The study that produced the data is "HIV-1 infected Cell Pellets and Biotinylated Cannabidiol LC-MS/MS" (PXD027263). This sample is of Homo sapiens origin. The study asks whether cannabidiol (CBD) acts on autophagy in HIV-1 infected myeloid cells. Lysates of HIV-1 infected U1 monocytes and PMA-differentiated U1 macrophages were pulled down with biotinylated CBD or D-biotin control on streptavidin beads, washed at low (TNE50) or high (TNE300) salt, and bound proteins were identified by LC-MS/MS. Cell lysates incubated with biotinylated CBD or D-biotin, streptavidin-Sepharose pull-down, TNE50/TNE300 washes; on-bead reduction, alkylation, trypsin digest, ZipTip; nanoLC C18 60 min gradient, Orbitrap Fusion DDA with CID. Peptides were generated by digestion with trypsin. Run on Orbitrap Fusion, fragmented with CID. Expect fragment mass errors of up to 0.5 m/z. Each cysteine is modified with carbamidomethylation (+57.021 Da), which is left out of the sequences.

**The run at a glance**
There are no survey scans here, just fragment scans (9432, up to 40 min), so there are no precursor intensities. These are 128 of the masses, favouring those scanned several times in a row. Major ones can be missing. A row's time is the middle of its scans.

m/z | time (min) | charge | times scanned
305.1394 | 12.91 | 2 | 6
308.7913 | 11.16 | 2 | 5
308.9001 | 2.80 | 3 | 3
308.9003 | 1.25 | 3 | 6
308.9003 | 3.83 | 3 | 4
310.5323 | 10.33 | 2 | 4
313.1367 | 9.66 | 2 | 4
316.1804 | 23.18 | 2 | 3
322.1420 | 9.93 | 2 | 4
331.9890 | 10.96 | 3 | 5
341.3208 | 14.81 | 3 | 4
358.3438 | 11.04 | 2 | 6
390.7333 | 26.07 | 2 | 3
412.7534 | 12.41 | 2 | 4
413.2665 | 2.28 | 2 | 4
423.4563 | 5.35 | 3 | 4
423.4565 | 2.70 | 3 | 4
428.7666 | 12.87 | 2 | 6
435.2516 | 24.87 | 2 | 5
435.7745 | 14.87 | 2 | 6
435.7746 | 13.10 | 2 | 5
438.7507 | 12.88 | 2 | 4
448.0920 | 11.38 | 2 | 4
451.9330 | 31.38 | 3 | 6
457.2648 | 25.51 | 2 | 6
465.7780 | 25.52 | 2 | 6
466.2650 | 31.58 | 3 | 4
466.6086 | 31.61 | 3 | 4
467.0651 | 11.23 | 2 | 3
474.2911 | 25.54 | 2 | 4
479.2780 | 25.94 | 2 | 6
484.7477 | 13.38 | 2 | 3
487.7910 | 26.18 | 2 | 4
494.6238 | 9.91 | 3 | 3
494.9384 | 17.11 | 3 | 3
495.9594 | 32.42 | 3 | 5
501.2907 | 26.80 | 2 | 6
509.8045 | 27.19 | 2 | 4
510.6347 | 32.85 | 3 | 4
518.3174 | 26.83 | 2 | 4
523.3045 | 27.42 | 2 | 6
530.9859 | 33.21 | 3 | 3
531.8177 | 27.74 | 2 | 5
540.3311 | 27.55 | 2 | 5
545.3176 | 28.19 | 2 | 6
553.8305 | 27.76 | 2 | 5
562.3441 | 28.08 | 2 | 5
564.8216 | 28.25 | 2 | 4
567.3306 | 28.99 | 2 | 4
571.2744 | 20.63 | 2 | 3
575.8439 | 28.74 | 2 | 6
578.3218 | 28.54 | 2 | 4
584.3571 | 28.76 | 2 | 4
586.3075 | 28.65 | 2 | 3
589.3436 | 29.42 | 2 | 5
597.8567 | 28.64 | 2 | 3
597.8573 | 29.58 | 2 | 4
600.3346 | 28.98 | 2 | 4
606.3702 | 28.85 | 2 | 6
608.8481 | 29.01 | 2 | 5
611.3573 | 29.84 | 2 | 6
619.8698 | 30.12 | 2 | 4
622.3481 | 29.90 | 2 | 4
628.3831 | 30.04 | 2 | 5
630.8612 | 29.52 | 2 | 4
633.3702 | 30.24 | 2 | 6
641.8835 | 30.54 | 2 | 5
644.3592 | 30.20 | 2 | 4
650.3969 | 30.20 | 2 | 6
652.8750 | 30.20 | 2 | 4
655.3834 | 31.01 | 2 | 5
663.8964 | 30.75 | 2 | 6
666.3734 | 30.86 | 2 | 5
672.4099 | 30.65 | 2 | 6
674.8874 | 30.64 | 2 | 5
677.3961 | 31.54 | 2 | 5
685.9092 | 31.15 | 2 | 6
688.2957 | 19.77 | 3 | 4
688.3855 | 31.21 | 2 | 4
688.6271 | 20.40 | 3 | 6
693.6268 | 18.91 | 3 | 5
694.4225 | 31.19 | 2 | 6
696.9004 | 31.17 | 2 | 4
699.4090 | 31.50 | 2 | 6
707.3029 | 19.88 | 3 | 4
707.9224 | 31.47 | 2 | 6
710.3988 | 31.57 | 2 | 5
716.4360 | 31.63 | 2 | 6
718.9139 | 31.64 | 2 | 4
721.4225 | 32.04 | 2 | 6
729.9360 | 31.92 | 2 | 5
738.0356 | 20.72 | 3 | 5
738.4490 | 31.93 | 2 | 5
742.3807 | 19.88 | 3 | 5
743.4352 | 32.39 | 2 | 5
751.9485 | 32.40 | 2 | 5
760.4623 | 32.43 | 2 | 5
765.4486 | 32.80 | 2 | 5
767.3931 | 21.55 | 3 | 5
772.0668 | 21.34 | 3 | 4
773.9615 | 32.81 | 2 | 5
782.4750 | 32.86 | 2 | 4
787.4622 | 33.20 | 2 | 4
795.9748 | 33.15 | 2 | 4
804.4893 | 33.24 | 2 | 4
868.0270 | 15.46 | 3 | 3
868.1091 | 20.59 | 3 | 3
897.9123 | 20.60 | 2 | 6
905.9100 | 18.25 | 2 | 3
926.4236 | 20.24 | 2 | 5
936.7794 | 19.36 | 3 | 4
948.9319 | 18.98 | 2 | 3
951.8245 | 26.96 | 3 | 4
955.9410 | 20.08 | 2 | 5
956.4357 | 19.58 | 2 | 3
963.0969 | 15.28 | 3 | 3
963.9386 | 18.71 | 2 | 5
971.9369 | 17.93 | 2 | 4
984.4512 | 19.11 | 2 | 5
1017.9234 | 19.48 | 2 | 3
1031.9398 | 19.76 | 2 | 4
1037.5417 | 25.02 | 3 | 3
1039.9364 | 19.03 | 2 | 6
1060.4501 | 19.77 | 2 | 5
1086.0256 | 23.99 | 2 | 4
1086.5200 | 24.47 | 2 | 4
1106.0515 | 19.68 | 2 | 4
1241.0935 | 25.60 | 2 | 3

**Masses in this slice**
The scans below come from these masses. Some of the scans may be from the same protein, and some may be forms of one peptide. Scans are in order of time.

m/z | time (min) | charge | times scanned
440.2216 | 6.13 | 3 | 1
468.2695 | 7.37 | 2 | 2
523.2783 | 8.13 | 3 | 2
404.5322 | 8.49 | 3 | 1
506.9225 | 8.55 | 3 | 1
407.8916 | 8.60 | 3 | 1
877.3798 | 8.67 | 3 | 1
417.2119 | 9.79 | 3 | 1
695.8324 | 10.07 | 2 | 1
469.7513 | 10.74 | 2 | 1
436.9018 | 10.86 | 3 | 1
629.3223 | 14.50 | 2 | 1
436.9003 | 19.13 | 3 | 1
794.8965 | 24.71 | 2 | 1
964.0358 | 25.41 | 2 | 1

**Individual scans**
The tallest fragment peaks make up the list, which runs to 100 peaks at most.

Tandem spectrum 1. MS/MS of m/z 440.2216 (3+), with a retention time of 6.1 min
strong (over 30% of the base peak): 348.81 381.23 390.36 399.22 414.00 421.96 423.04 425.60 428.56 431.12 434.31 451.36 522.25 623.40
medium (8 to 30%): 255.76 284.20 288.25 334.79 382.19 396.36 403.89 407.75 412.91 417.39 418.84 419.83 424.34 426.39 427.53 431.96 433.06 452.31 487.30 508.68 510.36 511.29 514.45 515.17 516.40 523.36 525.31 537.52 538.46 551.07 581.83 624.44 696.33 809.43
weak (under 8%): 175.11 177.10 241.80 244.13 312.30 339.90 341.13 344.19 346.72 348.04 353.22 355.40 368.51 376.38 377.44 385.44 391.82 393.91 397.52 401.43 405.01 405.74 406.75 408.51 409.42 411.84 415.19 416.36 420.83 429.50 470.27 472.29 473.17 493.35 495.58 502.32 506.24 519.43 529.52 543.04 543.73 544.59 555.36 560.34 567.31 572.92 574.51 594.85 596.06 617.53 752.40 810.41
Ranking: {"RSHEGETAYIR": "99%"}
Labelled peaks:
- y1, 175.11
- b2, 244.13
- b4^2, 255.76
- b5^2, 284.20
- y2, 288.25
- b6^2, 348.81
- b3, 381.23
- b3 iso1, 382.19
- b7-18^2, 390.36
- b7^2, 399.22
- y3, 451.36
- y3 iso1, 452.31
- b4, 510.36
- b9^2, 516.40
- y4, 522.25
- y4 iso1, 523.36
- b5, 567.31
- y10^2, 581.83
- y5, 623.40
- y5 iso1, 624.44
- b6, 696.33
- y6, 752.40
- y7, 809.43
- y7 iso1, 810.41

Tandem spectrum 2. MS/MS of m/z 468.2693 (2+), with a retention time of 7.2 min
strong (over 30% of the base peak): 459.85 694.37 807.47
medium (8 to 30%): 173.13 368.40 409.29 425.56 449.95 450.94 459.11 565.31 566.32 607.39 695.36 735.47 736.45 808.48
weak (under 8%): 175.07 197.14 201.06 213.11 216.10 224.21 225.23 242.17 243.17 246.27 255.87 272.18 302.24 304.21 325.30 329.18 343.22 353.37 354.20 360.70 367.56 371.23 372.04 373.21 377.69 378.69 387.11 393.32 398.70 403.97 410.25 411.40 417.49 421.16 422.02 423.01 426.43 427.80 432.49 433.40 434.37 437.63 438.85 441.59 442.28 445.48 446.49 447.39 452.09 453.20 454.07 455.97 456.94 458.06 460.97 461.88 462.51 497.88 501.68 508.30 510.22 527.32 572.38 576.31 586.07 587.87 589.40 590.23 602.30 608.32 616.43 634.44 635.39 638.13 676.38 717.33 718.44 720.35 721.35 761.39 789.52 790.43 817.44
Ranking: {"KIEGVYAR": "99%"}
Labelled peaks:
- b2-17, 225.23
- b2, 242.17
- a3, 343.22
- b3-17, 354.20
- b3, 371.23
- b3 iso1, 372.04
- y3, 409.29
- parent-18^2, 459.11
- y4, 508.30
- b5-17, 510.22
- b5, 527.32
- y5, 565.31
- y5 iso1, 566.32
- y6-18, 676.38
- y6, 694.37
- y6 iso1, 695.36
- b7, 761.39
- y7-18, 789.52
- y7, 807.47
- y7 iso1, 808.48

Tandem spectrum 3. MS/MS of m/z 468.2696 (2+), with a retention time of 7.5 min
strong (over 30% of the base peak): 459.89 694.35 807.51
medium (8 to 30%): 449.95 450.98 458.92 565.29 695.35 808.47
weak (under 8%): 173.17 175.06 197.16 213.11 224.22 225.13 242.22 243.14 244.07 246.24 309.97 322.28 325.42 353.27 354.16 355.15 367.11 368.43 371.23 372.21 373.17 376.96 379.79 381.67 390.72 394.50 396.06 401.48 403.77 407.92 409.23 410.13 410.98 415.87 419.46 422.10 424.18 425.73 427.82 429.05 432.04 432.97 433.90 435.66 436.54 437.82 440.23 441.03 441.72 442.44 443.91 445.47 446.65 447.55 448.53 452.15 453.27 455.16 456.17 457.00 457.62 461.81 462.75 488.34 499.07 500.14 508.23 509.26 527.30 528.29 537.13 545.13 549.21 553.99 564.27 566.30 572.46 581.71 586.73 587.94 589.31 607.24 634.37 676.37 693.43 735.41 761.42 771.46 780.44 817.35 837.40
The same precursor as scan 2 and at about the same time. Recurring here: that scan's b2, b3, b5, y3, y4, y5, y6 and y7.
Ranking: {"KIEGVYAR": "99%"}
Labelled peaks:
- b2-17, 225.13
- b2, 242.22
- b3-18, 353.27
- b3-17, 354.16
- b3, 371.23
- y3, 409.23
- y3 iso1, 410.13
- parent-18^2, 458.92
- y4, 508.23
- b5, 527.30
- b5 iso1, 528.29
- y5, 565.29
- y5 iso1, 566.30
- y6, 694.35
- y6 iso1, 695.35
- y7, 807.51
- y7 iso1, 808.47

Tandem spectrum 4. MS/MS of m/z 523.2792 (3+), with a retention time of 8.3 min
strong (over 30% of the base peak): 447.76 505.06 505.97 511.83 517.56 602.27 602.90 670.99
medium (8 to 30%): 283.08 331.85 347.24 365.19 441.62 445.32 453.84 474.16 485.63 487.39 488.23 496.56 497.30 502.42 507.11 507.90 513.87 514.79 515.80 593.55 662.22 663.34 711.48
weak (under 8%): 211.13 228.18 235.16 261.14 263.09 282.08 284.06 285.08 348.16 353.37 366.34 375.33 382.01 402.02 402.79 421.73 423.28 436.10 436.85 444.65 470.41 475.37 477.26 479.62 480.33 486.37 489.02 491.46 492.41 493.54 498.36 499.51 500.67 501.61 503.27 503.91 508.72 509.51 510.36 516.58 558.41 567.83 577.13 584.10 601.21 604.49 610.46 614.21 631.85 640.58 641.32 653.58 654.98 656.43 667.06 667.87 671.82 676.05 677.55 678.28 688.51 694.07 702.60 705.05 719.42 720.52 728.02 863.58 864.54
Ranking: {"LNHPDKGGSPYIAAK": "99%"}
Labelled peaks:
- b2, 228.18
- y6^2, 331.85
- b3-18, 347.24
- b3, 365.19
- y13^3, 447.76
- b9^2, 453.84
- y10-18^2, 487.39
- y10^2, 496.56
- b10^2, 502.42
- parent-18^3, 517.56
- y12-18^2, 593.55
- y12^2, 602.27
- y13^2, 670.99
- b14^2, 711.48

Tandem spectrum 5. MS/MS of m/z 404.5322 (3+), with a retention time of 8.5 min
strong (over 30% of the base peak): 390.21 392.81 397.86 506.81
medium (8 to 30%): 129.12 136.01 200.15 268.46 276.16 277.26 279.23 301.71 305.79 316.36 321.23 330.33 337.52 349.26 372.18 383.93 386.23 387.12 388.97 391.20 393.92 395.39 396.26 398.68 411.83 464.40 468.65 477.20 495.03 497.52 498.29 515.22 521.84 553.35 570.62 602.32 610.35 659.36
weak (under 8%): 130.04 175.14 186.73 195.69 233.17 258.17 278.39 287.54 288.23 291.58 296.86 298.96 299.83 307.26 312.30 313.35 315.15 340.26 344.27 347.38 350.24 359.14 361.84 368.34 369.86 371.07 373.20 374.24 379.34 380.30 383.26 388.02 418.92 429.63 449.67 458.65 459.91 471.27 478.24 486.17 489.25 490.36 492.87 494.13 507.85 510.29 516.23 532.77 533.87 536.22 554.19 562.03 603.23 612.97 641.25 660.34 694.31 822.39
Ranking: {"AKWESGYNTR": "99%"}
Labelled peaks:
- imm. Y, 136.01
- y1, 175.14
- b2, 200.15
- y2, 276.16
- y4^2, 277.26
- b5^2, 301.71
- y5^2, 305.79
- b6-18^2, 321.23
- b6^2, 330.33
- y6^2, 349.26
- y3-18, 372.18
- b3, 386.23
- y3, 390.21
- y3 iso1, 391.20
- b7^2, 411.83
- b8^2, 468.65
- y8^2, 506.81
- b4, 515.22
- b4 iso1, 516.23
- y4, 553.35
- y4 iso1, 554.19
- b5, 602.32
- b5 iso1, 603.23
- y5, 610.35
- b6, 659.36
- b6 iso1, 660.34
- b7, 822.39

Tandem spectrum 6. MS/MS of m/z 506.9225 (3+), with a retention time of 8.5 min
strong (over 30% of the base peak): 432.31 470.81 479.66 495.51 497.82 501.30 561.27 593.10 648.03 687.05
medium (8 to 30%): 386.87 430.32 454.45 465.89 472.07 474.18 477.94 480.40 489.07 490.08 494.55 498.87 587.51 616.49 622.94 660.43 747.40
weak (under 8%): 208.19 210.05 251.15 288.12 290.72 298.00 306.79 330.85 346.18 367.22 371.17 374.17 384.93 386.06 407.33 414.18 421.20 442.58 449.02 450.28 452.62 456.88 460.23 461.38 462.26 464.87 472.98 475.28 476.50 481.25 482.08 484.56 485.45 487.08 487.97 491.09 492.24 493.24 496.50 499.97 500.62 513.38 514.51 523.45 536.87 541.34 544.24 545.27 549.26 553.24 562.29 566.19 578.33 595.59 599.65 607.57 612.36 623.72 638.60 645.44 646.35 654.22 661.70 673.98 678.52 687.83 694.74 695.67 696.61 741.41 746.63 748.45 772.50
Ranking: {"MRPGVACSVSQAQK": "99%"}
Labelled peaks:
- b2, 288.12
- y3, 346.18
- b7^2, 386.87
- b8^2, 430.32
- y8^2, 454.45
- b9-18^2, 470.81
- y4, 474.18
- b9^2, 479.66
- parent-18^3, 501.30
- b5, 541.34
- y5, 561.27
- y5 iso1, 562.29
- b11^2, 587.51
- b6, 612.36
- y12^2, 616.49
- b12^2, 622.94
- y6, 660.43
- b13^2, 687.05
- y7, 747.40
- y7 iso1, 748.45

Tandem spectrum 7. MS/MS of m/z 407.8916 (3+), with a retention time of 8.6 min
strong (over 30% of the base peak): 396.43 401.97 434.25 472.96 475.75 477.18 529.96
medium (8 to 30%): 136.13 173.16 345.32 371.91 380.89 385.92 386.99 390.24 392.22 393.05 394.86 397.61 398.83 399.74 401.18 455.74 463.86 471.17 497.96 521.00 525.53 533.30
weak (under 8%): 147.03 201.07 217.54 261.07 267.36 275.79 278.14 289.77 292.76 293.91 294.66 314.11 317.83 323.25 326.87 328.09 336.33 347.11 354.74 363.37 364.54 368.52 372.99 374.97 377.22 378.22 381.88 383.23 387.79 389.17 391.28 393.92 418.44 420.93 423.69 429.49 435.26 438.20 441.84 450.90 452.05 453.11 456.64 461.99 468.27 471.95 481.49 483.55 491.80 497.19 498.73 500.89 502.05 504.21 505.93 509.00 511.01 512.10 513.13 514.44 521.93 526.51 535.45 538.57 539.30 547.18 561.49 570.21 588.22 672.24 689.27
Ranking: {"YNRPGTVSSLK": "99%"}
Labelled peaks:
- imm. Y, 136.13
- y1, 147.03
- b2, 278.14
- b6^2, 345.32
- b7-18^2 or y8-18^2, 385.92
- b7^2 or y8^2, 394.86
- parent-18^3, 401.97
- y4 or b3, 434.25
- y9^2, 472.96
- y10-18^2, 521.00
- y10^2, 529.96
- y5, 533.30
- b5, 588.22
- b6, 689.27

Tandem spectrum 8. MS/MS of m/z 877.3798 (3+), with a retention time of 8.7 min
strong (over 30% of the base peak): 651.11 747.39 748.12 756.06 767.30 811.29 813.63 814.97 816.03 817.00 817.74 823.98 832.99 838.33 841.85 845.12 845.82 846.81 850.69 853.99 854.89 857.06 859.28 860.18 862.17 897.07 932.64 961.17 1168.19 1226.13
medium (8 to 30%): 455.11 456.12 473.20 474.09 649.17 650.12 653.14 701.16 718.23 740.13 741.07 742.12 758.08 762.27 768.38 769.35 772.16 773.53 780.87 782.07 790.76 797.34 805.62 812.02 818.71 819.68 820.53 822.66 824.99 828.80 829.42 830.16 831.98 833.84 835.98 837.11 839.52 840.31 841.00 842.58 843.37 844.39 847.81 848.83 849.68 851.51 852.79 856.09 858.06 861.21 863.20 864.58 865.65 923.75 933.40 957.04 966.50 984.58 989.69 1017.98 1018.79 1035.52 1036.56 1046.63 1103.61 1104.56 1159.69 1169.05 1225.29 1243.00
Ranking: {"LKTDNAGDQHGGGGGGGGGAGAAGGGGGGENY": "99%"}
Labelled peaks:
- y7, 653.14
- y9, 767.30
- b19^2 or b8-18, 797.34
- b20^2, 832.99
- y10, 838.33
- b22^2, 897.07
- b23^2, 932.64
- b24^2, 961.17
- b25^2, 989.69
- b26^2, 1017.98
- b27^2, 1046.63
- b29^2, 1103.61
- b30^2, 1168.19
- b31^2, 1225.29

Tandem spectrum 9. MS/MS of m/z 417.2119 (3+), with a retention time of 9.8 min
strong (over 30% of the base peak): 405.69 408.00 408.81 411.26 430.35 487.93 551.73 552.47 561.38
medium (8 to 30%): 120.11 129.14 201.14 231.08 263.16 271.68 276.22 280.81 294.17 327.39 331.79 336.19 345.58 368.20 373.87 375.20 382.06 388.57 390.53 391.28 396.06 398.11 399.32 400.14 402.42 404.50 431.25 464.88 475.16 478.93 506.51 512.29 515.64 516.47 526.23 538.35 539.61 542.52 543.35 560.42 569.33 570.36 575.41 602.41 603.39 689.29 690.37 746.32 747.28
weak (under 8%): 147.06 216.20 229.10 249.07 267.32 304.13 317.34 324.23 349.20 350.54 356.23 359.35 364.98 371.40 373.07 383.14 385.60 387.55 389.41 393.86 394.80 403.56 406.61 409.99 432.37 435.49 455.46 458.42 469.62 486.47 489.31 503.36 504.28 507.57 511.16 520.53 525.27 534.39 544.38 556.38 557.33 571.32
Ranking: {"FKDLGEEHFK": "99%"}
Labelled peaks:
- imm. F, 120.11
- y1-18, 129.14
- b2, 276.22
- y2, 294.17
- y6^2, 373.87
- b3, 391.28
- parent-18^3, 411.26
- y7^2, 430.35
- y3, 431.25
- b8^2 or y8-18^2, 478.93
- y8^2, 487.93
- y9^2, 551.73
- b9^2, 552.47
- y4, 560.42
- b5, 561.38
- y5, 689.29
- b6, 690.37
- y6, 746.32
- y6 iso1, 747.28

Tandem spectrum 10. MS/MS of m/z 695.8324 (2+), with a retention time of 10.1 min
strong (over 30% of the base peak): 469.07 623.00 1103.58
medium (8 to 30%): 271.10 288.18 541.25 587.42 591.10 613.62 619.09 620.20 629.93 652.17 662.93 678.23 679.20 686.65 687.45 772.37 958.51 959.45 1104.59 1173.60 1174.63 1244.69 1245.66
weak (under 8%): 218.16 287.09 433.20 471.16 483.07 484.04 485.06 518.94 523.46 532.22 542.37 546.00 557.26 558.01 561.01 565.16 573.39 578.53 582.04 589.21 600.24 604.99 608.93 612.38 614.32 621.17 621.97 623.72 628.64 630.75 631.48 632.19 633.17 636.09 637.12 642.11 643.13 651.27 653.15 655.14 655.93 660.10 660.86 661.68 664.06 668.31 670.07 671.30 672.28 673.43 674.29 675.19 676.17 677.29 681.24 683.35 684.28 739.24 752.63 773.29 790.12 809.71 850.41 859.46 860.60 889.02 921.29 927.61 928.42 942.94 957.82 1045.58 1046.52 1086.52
Compared with scan 6, this peptide measures about 128.10 Da lighter. Recurring here: scan 6's b2, b5, b6, b11^2 and b12^2. Shifted by that mass: scan 6's y3 to 218.16 (y2 here), y5 to 433.20 (y4 here), y6 to 532.22 (y5 here).
Ranking: {"MRPGVACSVSQAQ": "99%"}
Labelled peaks:
- y2, 218.16
- b2-17, 271.10
- b2, 288.18
- y4, 433.20
- y5, 532.22
- b5, 541.25
- b5 iso1, 542.37
- b11^2, 587.42
- b6, 612.38
- b12^2, 623.00
- parent-18^2, 686.65
- b7, 772.37
- b7 iso1, 773.29
- y8, 850.41
- b8, 859.46
- b9, 958.51
- b9 iso1, 959.45
- b10, 1045.58
- b10 iso1, 1046.52
- y11-17, 1086.52
- y11, 1103.58
- y11 iso1, 1104.59
- b11, 1173.60
- b11 iso1, 1174.63
- b12, 1244.69
- b12 iso1, 1245.66

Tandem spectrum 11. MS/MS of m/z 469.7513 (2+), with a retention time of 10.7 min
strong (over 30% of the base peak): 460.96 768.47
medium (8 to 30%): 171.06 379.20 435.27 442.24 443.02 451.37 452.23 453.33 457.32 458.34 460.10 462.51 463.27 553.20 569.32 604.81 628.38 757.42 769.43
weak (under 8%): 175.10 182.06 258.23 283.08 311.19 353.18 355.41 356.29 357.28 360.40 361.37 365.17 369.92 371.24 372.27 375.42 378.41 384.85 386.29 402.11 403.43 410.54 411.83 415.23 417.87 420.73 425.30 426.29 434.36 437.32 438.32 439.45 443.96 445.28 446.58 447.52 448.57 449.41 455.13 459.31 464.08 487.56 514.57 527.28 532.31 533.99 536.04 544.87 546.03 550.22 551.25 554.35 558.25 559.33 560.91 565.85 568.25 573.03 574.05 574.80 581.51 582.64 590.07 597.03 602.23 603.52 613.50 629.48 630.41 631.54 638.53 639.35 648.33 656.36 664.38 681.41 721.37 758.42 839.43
Ranking: {"VASLRETY": "99%"}
Labelled peaks:
- b2, 171.06
- y1, 182.06
- b3, 258.23
- y2, 283.08
- b4-18, 353.18
- b4, 371.24
- b7^2, 379.20
- parent-18^2, 460.96
- b5, 527.28
- y4, 568.25
- a6, 628.38
- b6-17, 639.35
- b6, 656.36
- y5, 681.41
- b7, 757.42
- b7 iso1, 758.42
- y6, 768.47
- y6 iso1, 769.43
- y7, 839.43

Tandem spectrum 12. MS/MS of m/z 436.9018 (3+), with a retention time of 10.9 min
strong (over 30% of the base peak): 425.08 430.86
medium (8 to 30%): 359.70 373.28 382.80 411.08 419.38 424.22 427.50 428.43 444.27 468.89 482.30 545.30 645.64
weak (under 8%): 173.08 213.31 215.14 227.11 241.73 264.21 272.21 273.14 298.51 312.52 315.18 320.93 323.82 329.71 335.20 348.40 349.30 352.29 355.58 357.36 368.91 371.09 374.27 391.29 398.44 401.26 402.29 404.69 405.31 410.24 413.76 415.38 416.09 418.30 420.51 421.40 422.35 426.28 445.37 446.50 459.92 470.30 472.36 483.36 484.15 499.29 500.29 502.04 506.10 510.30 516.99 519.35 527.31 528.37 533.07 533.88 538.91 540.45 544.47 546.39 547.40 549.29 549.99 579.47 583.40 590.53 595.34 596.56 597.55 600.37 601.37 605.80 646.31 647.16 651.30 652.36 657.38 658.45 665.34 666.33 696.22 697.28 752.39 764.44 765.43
Ranking: {"VDHVAELTATPR": "99%"}
Labelled peaks:
- b2, 215.14
- y2, 272.21
- y3, 373.28
- y3 iso1, 374.27
- b7^2, 382.80
- b8-18^2, 424.22
- parent-18^3, 430.86
- y4, 444.27
- y4 iso1, 445.37
- b9^2, 468.89
- y5, 545.30
- y5 iso1, 546.39
- b6, 651.30
- b6 iso1, 652.36
- y6, 658.45
- b7, 764.44
- b7 iso1, 765.43

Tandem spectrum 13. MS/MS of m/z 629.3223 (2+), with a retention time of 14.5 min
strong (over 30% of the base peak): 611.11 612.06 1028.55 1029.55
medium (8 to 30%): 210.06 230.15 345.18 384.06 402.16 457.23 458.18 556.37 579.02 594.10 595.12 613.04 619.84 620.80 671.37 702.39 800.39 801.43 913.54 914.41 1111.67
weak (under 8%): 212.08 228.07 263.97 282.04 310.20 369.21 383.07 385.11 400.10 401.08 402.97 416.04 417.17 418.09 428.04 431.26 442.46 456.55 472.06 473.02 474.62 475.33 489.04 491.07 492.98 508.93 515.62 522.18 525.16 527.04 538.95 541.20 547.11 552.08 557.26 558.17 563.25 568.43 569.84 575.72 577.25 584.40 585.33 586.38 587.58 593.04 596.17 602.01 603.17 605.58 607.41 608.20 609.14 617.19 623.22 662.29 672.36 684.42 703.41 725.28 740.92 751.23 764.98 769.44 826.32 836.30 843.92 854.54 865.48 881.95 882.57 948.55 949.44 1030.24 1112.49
Ranking: {"TKDIEDVFYK": "99%"}
Labelled peaks:
- b2-18, 212.08
- b2, 230.15
- y2, 310.20
- b3, 345.18
- y3, 457.23
- y4, 556.37
- y4 iso1, 557.26
- y9^2, 579.02
- y5, 671.37
- y5 iso1, 672.36
- b6-18, 684.42
- b6, 702.39
- b6 iso1, 703.41
- y6, 800.39
- y7, 913.54
- y7 iso1, 914.41
- b8, 948.55
- y8, 1028.55
- y8 iso1, 1029.55
- b9, 1111.67
- b9 iso1, 1112.49

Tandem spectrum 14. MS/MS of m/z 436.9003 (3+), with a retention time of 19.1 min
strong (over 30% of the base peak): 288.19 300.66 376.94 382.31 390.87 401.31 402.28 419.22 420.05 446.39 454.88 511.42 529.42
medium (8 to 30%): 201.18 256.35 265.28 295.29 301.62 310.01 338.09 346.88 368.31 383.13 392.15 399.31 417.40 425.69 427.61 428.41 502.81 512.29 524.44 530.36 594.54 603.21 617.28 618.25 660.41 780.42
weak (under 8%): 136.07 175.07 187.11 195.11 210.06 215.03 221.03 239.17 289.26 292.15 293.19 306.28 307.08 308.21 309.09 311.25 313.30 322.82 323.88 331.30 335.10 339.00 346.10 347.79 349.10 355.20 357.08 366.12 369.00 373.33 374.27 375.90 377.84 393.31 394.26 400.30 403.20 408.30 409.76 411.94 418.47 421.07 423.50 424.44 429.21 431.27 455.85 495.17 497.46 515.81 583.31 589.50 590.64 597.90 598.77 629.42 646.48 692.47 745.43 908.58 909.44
Ranking: {"NFHAFYQLLR": "99%"}
Labelled peaks:
- imm. Y, 136.07
- y1, 175.07
- y3^2, 201.18
- y4^2, 265.28
- y2, 288.19
- y5^2, 346.88
- b6^2, 390.87
- b3 or y9^3, 399.31
- y3, 401.31
- b7^2, 454.88
- b8^2, 511.42
- y8^2, 524.44
- y4, 529.42
- y4 iso1, 530.36
- y9^2, 597.90
- b5, 617.28
- b5 iso1, 618.25
- y5, 692.47
- b6, 780.42

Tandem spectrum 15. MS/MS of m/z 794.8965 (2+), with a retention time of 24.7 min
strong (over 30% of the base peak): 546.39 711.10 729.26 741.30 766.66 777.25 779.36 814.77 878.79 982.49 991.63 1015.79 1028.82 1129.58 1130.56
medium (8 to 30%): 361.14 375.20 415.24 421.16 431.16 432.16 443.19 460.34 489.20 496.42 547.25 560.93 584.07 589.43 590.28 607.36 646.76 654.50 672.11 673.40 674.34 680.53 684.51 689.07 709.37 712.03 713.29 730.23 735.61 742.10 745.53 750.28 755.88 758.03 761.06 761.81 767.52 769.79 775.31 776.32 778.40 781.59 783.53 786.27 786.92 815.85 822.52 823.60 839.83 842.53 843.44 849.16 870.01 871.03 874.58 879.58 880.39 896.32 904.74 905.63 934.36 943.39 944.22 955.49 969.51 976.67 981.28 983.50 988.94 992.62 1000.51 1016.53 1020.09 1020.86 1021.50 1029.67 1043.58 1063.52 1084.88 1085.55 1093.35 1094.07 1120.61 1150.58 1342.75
Ranking: {"VFNVFCLYGNVEK": "90%"}
Labelled peaks:
- b3, 361.14
- y3, 375.20
- b4-17, 443.19
- b4, 460.34
- y4, 489.20
- y5, 546.39
- y5 iso1, 547.25
- b5-17, 590.28
- b5, 607.36
- y6, 709.37
- y12^2, 745.53
- y7, 822.52
- y8, 982.49
- y8 iso1, 983.50
- b8, 1043.58
- y9, 1129.58
- y9 iso1, 1130.56
- y11, 1342.75

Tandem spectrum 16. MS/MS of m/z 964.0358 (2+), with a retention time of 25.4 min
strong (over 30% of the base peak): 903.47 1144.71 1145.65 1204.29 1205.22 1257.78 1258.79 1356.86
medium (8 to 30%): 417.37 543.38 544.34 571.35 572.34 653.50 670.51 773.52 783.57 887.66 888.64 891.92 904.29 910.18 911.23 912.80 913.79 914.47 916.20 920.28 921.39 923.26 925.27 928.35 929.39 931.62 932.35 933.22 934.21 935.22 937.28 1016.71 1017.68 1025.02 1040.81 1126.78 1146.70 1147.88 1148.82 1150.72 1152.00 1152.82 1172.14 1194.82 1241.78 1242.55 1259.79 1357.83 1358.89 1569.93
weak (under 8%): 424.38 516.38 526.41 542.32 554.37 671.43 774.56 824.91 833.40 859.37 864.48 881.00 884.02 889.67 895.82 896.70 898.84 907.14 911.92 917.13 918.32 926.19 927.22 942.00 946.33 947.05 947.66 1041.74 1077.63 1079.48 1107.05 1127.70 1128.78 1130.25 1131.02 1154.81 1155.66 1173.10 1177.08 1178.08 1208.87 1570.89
Ranking: {"FPINVVIQENGSLVEIR": "99%"}
Labelled peaks:
- y3, 417.37
- y4, 516.38
- a5, 543.38
- b5-17, 554.37
- b5, 571.35
- b6-17, 653.50
- b6, 670.51
- y7, 773.52
- b7, 783.57
- y8, 887.66
- y9, 1016.71
- y9 iso1, 1017.68
- b9, 1040.81
- b9 iso1, 1041.74
- y10, 1144.71
- y10 iso1, 1145.65
- b10, 1154.81
- y11, 1257.78
- y11 iso1, 1258.79
- y12, 1356.86
- y12 iso1, 1357.83
- y14, 1569.93
- y14 iso1, 1570.89

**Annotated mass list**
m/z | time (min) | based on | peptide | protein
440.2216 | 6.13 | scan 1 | RSHEGETAYIR | SRSF1
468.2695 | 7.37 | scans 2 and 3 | KIEGVYAR | RPL35A
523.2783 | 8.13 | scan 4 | LNHPDKGGSPYIAAK | DNAJC19
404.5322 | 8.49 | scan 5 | AKWESGYNTR | LYZ
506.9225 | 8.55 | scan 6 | MRPGVACSVSQAQK | RPL9
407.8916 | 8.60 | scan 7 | YNRPGTVSSLK | DEK
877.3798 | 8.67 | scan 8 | LKTDNAGDQHGGGGGGGGGAGAAGGGGGGENY | HNRNPL
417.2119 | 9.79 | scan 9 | FKDLGEEHFK | ALB of Bos taurus, a contaminant
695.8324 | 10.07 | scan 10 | MRPGVACSVSQAQ | RPL9
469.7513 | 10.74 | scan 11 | VASLRETY | ALB of Bos taurus, a contaminant
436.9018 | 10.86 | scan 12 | VDHVAELTATPR | MYO1G
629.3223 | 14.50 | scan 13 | TKDIEDVFYK | SRSF1
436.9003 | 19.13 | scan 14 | NFHAFYQLLR | MYO1G
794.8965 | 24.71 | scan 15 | VFNVFCLYGNVEK | HNRNPL
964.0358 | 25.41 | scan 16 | FPINVVIQENGSLVEIR | RPL9

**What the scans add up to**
- Scans 1 and 13: 2 peptides of Serine/arginine-rich splicing factor 1 (SRSF1, Q07955). These scans cover residues 29-38 and 181-191 of its 248 residues.
- Scans 6, 10 and 16: 3 peptides of Large ribosomal subunit protein uL6 (RPL9, P32969). These scans cover residues 99-115 and 128-141 of its 192 residues.
- Scans 8 and 15: 2 peptides of Heterogeneous nuclear ribonucleoprotein L (HNRNPL, P14866). These scans cover residues 61-92 and 399-411 of its 589 residues.
- Scans 9 and 11: 2 peptides of Albumin (ALB, P02769, Bos taurus), a common contaminant. These scans cover residues 35-44 and 101-108 of its 607 residues.
- Scans 12 and 14: 2 peptides of Unconventional myosin-Ig (MYO1G, B0I1T2). These scans cover residues 200-209 and 308-319 of its 1018 residues.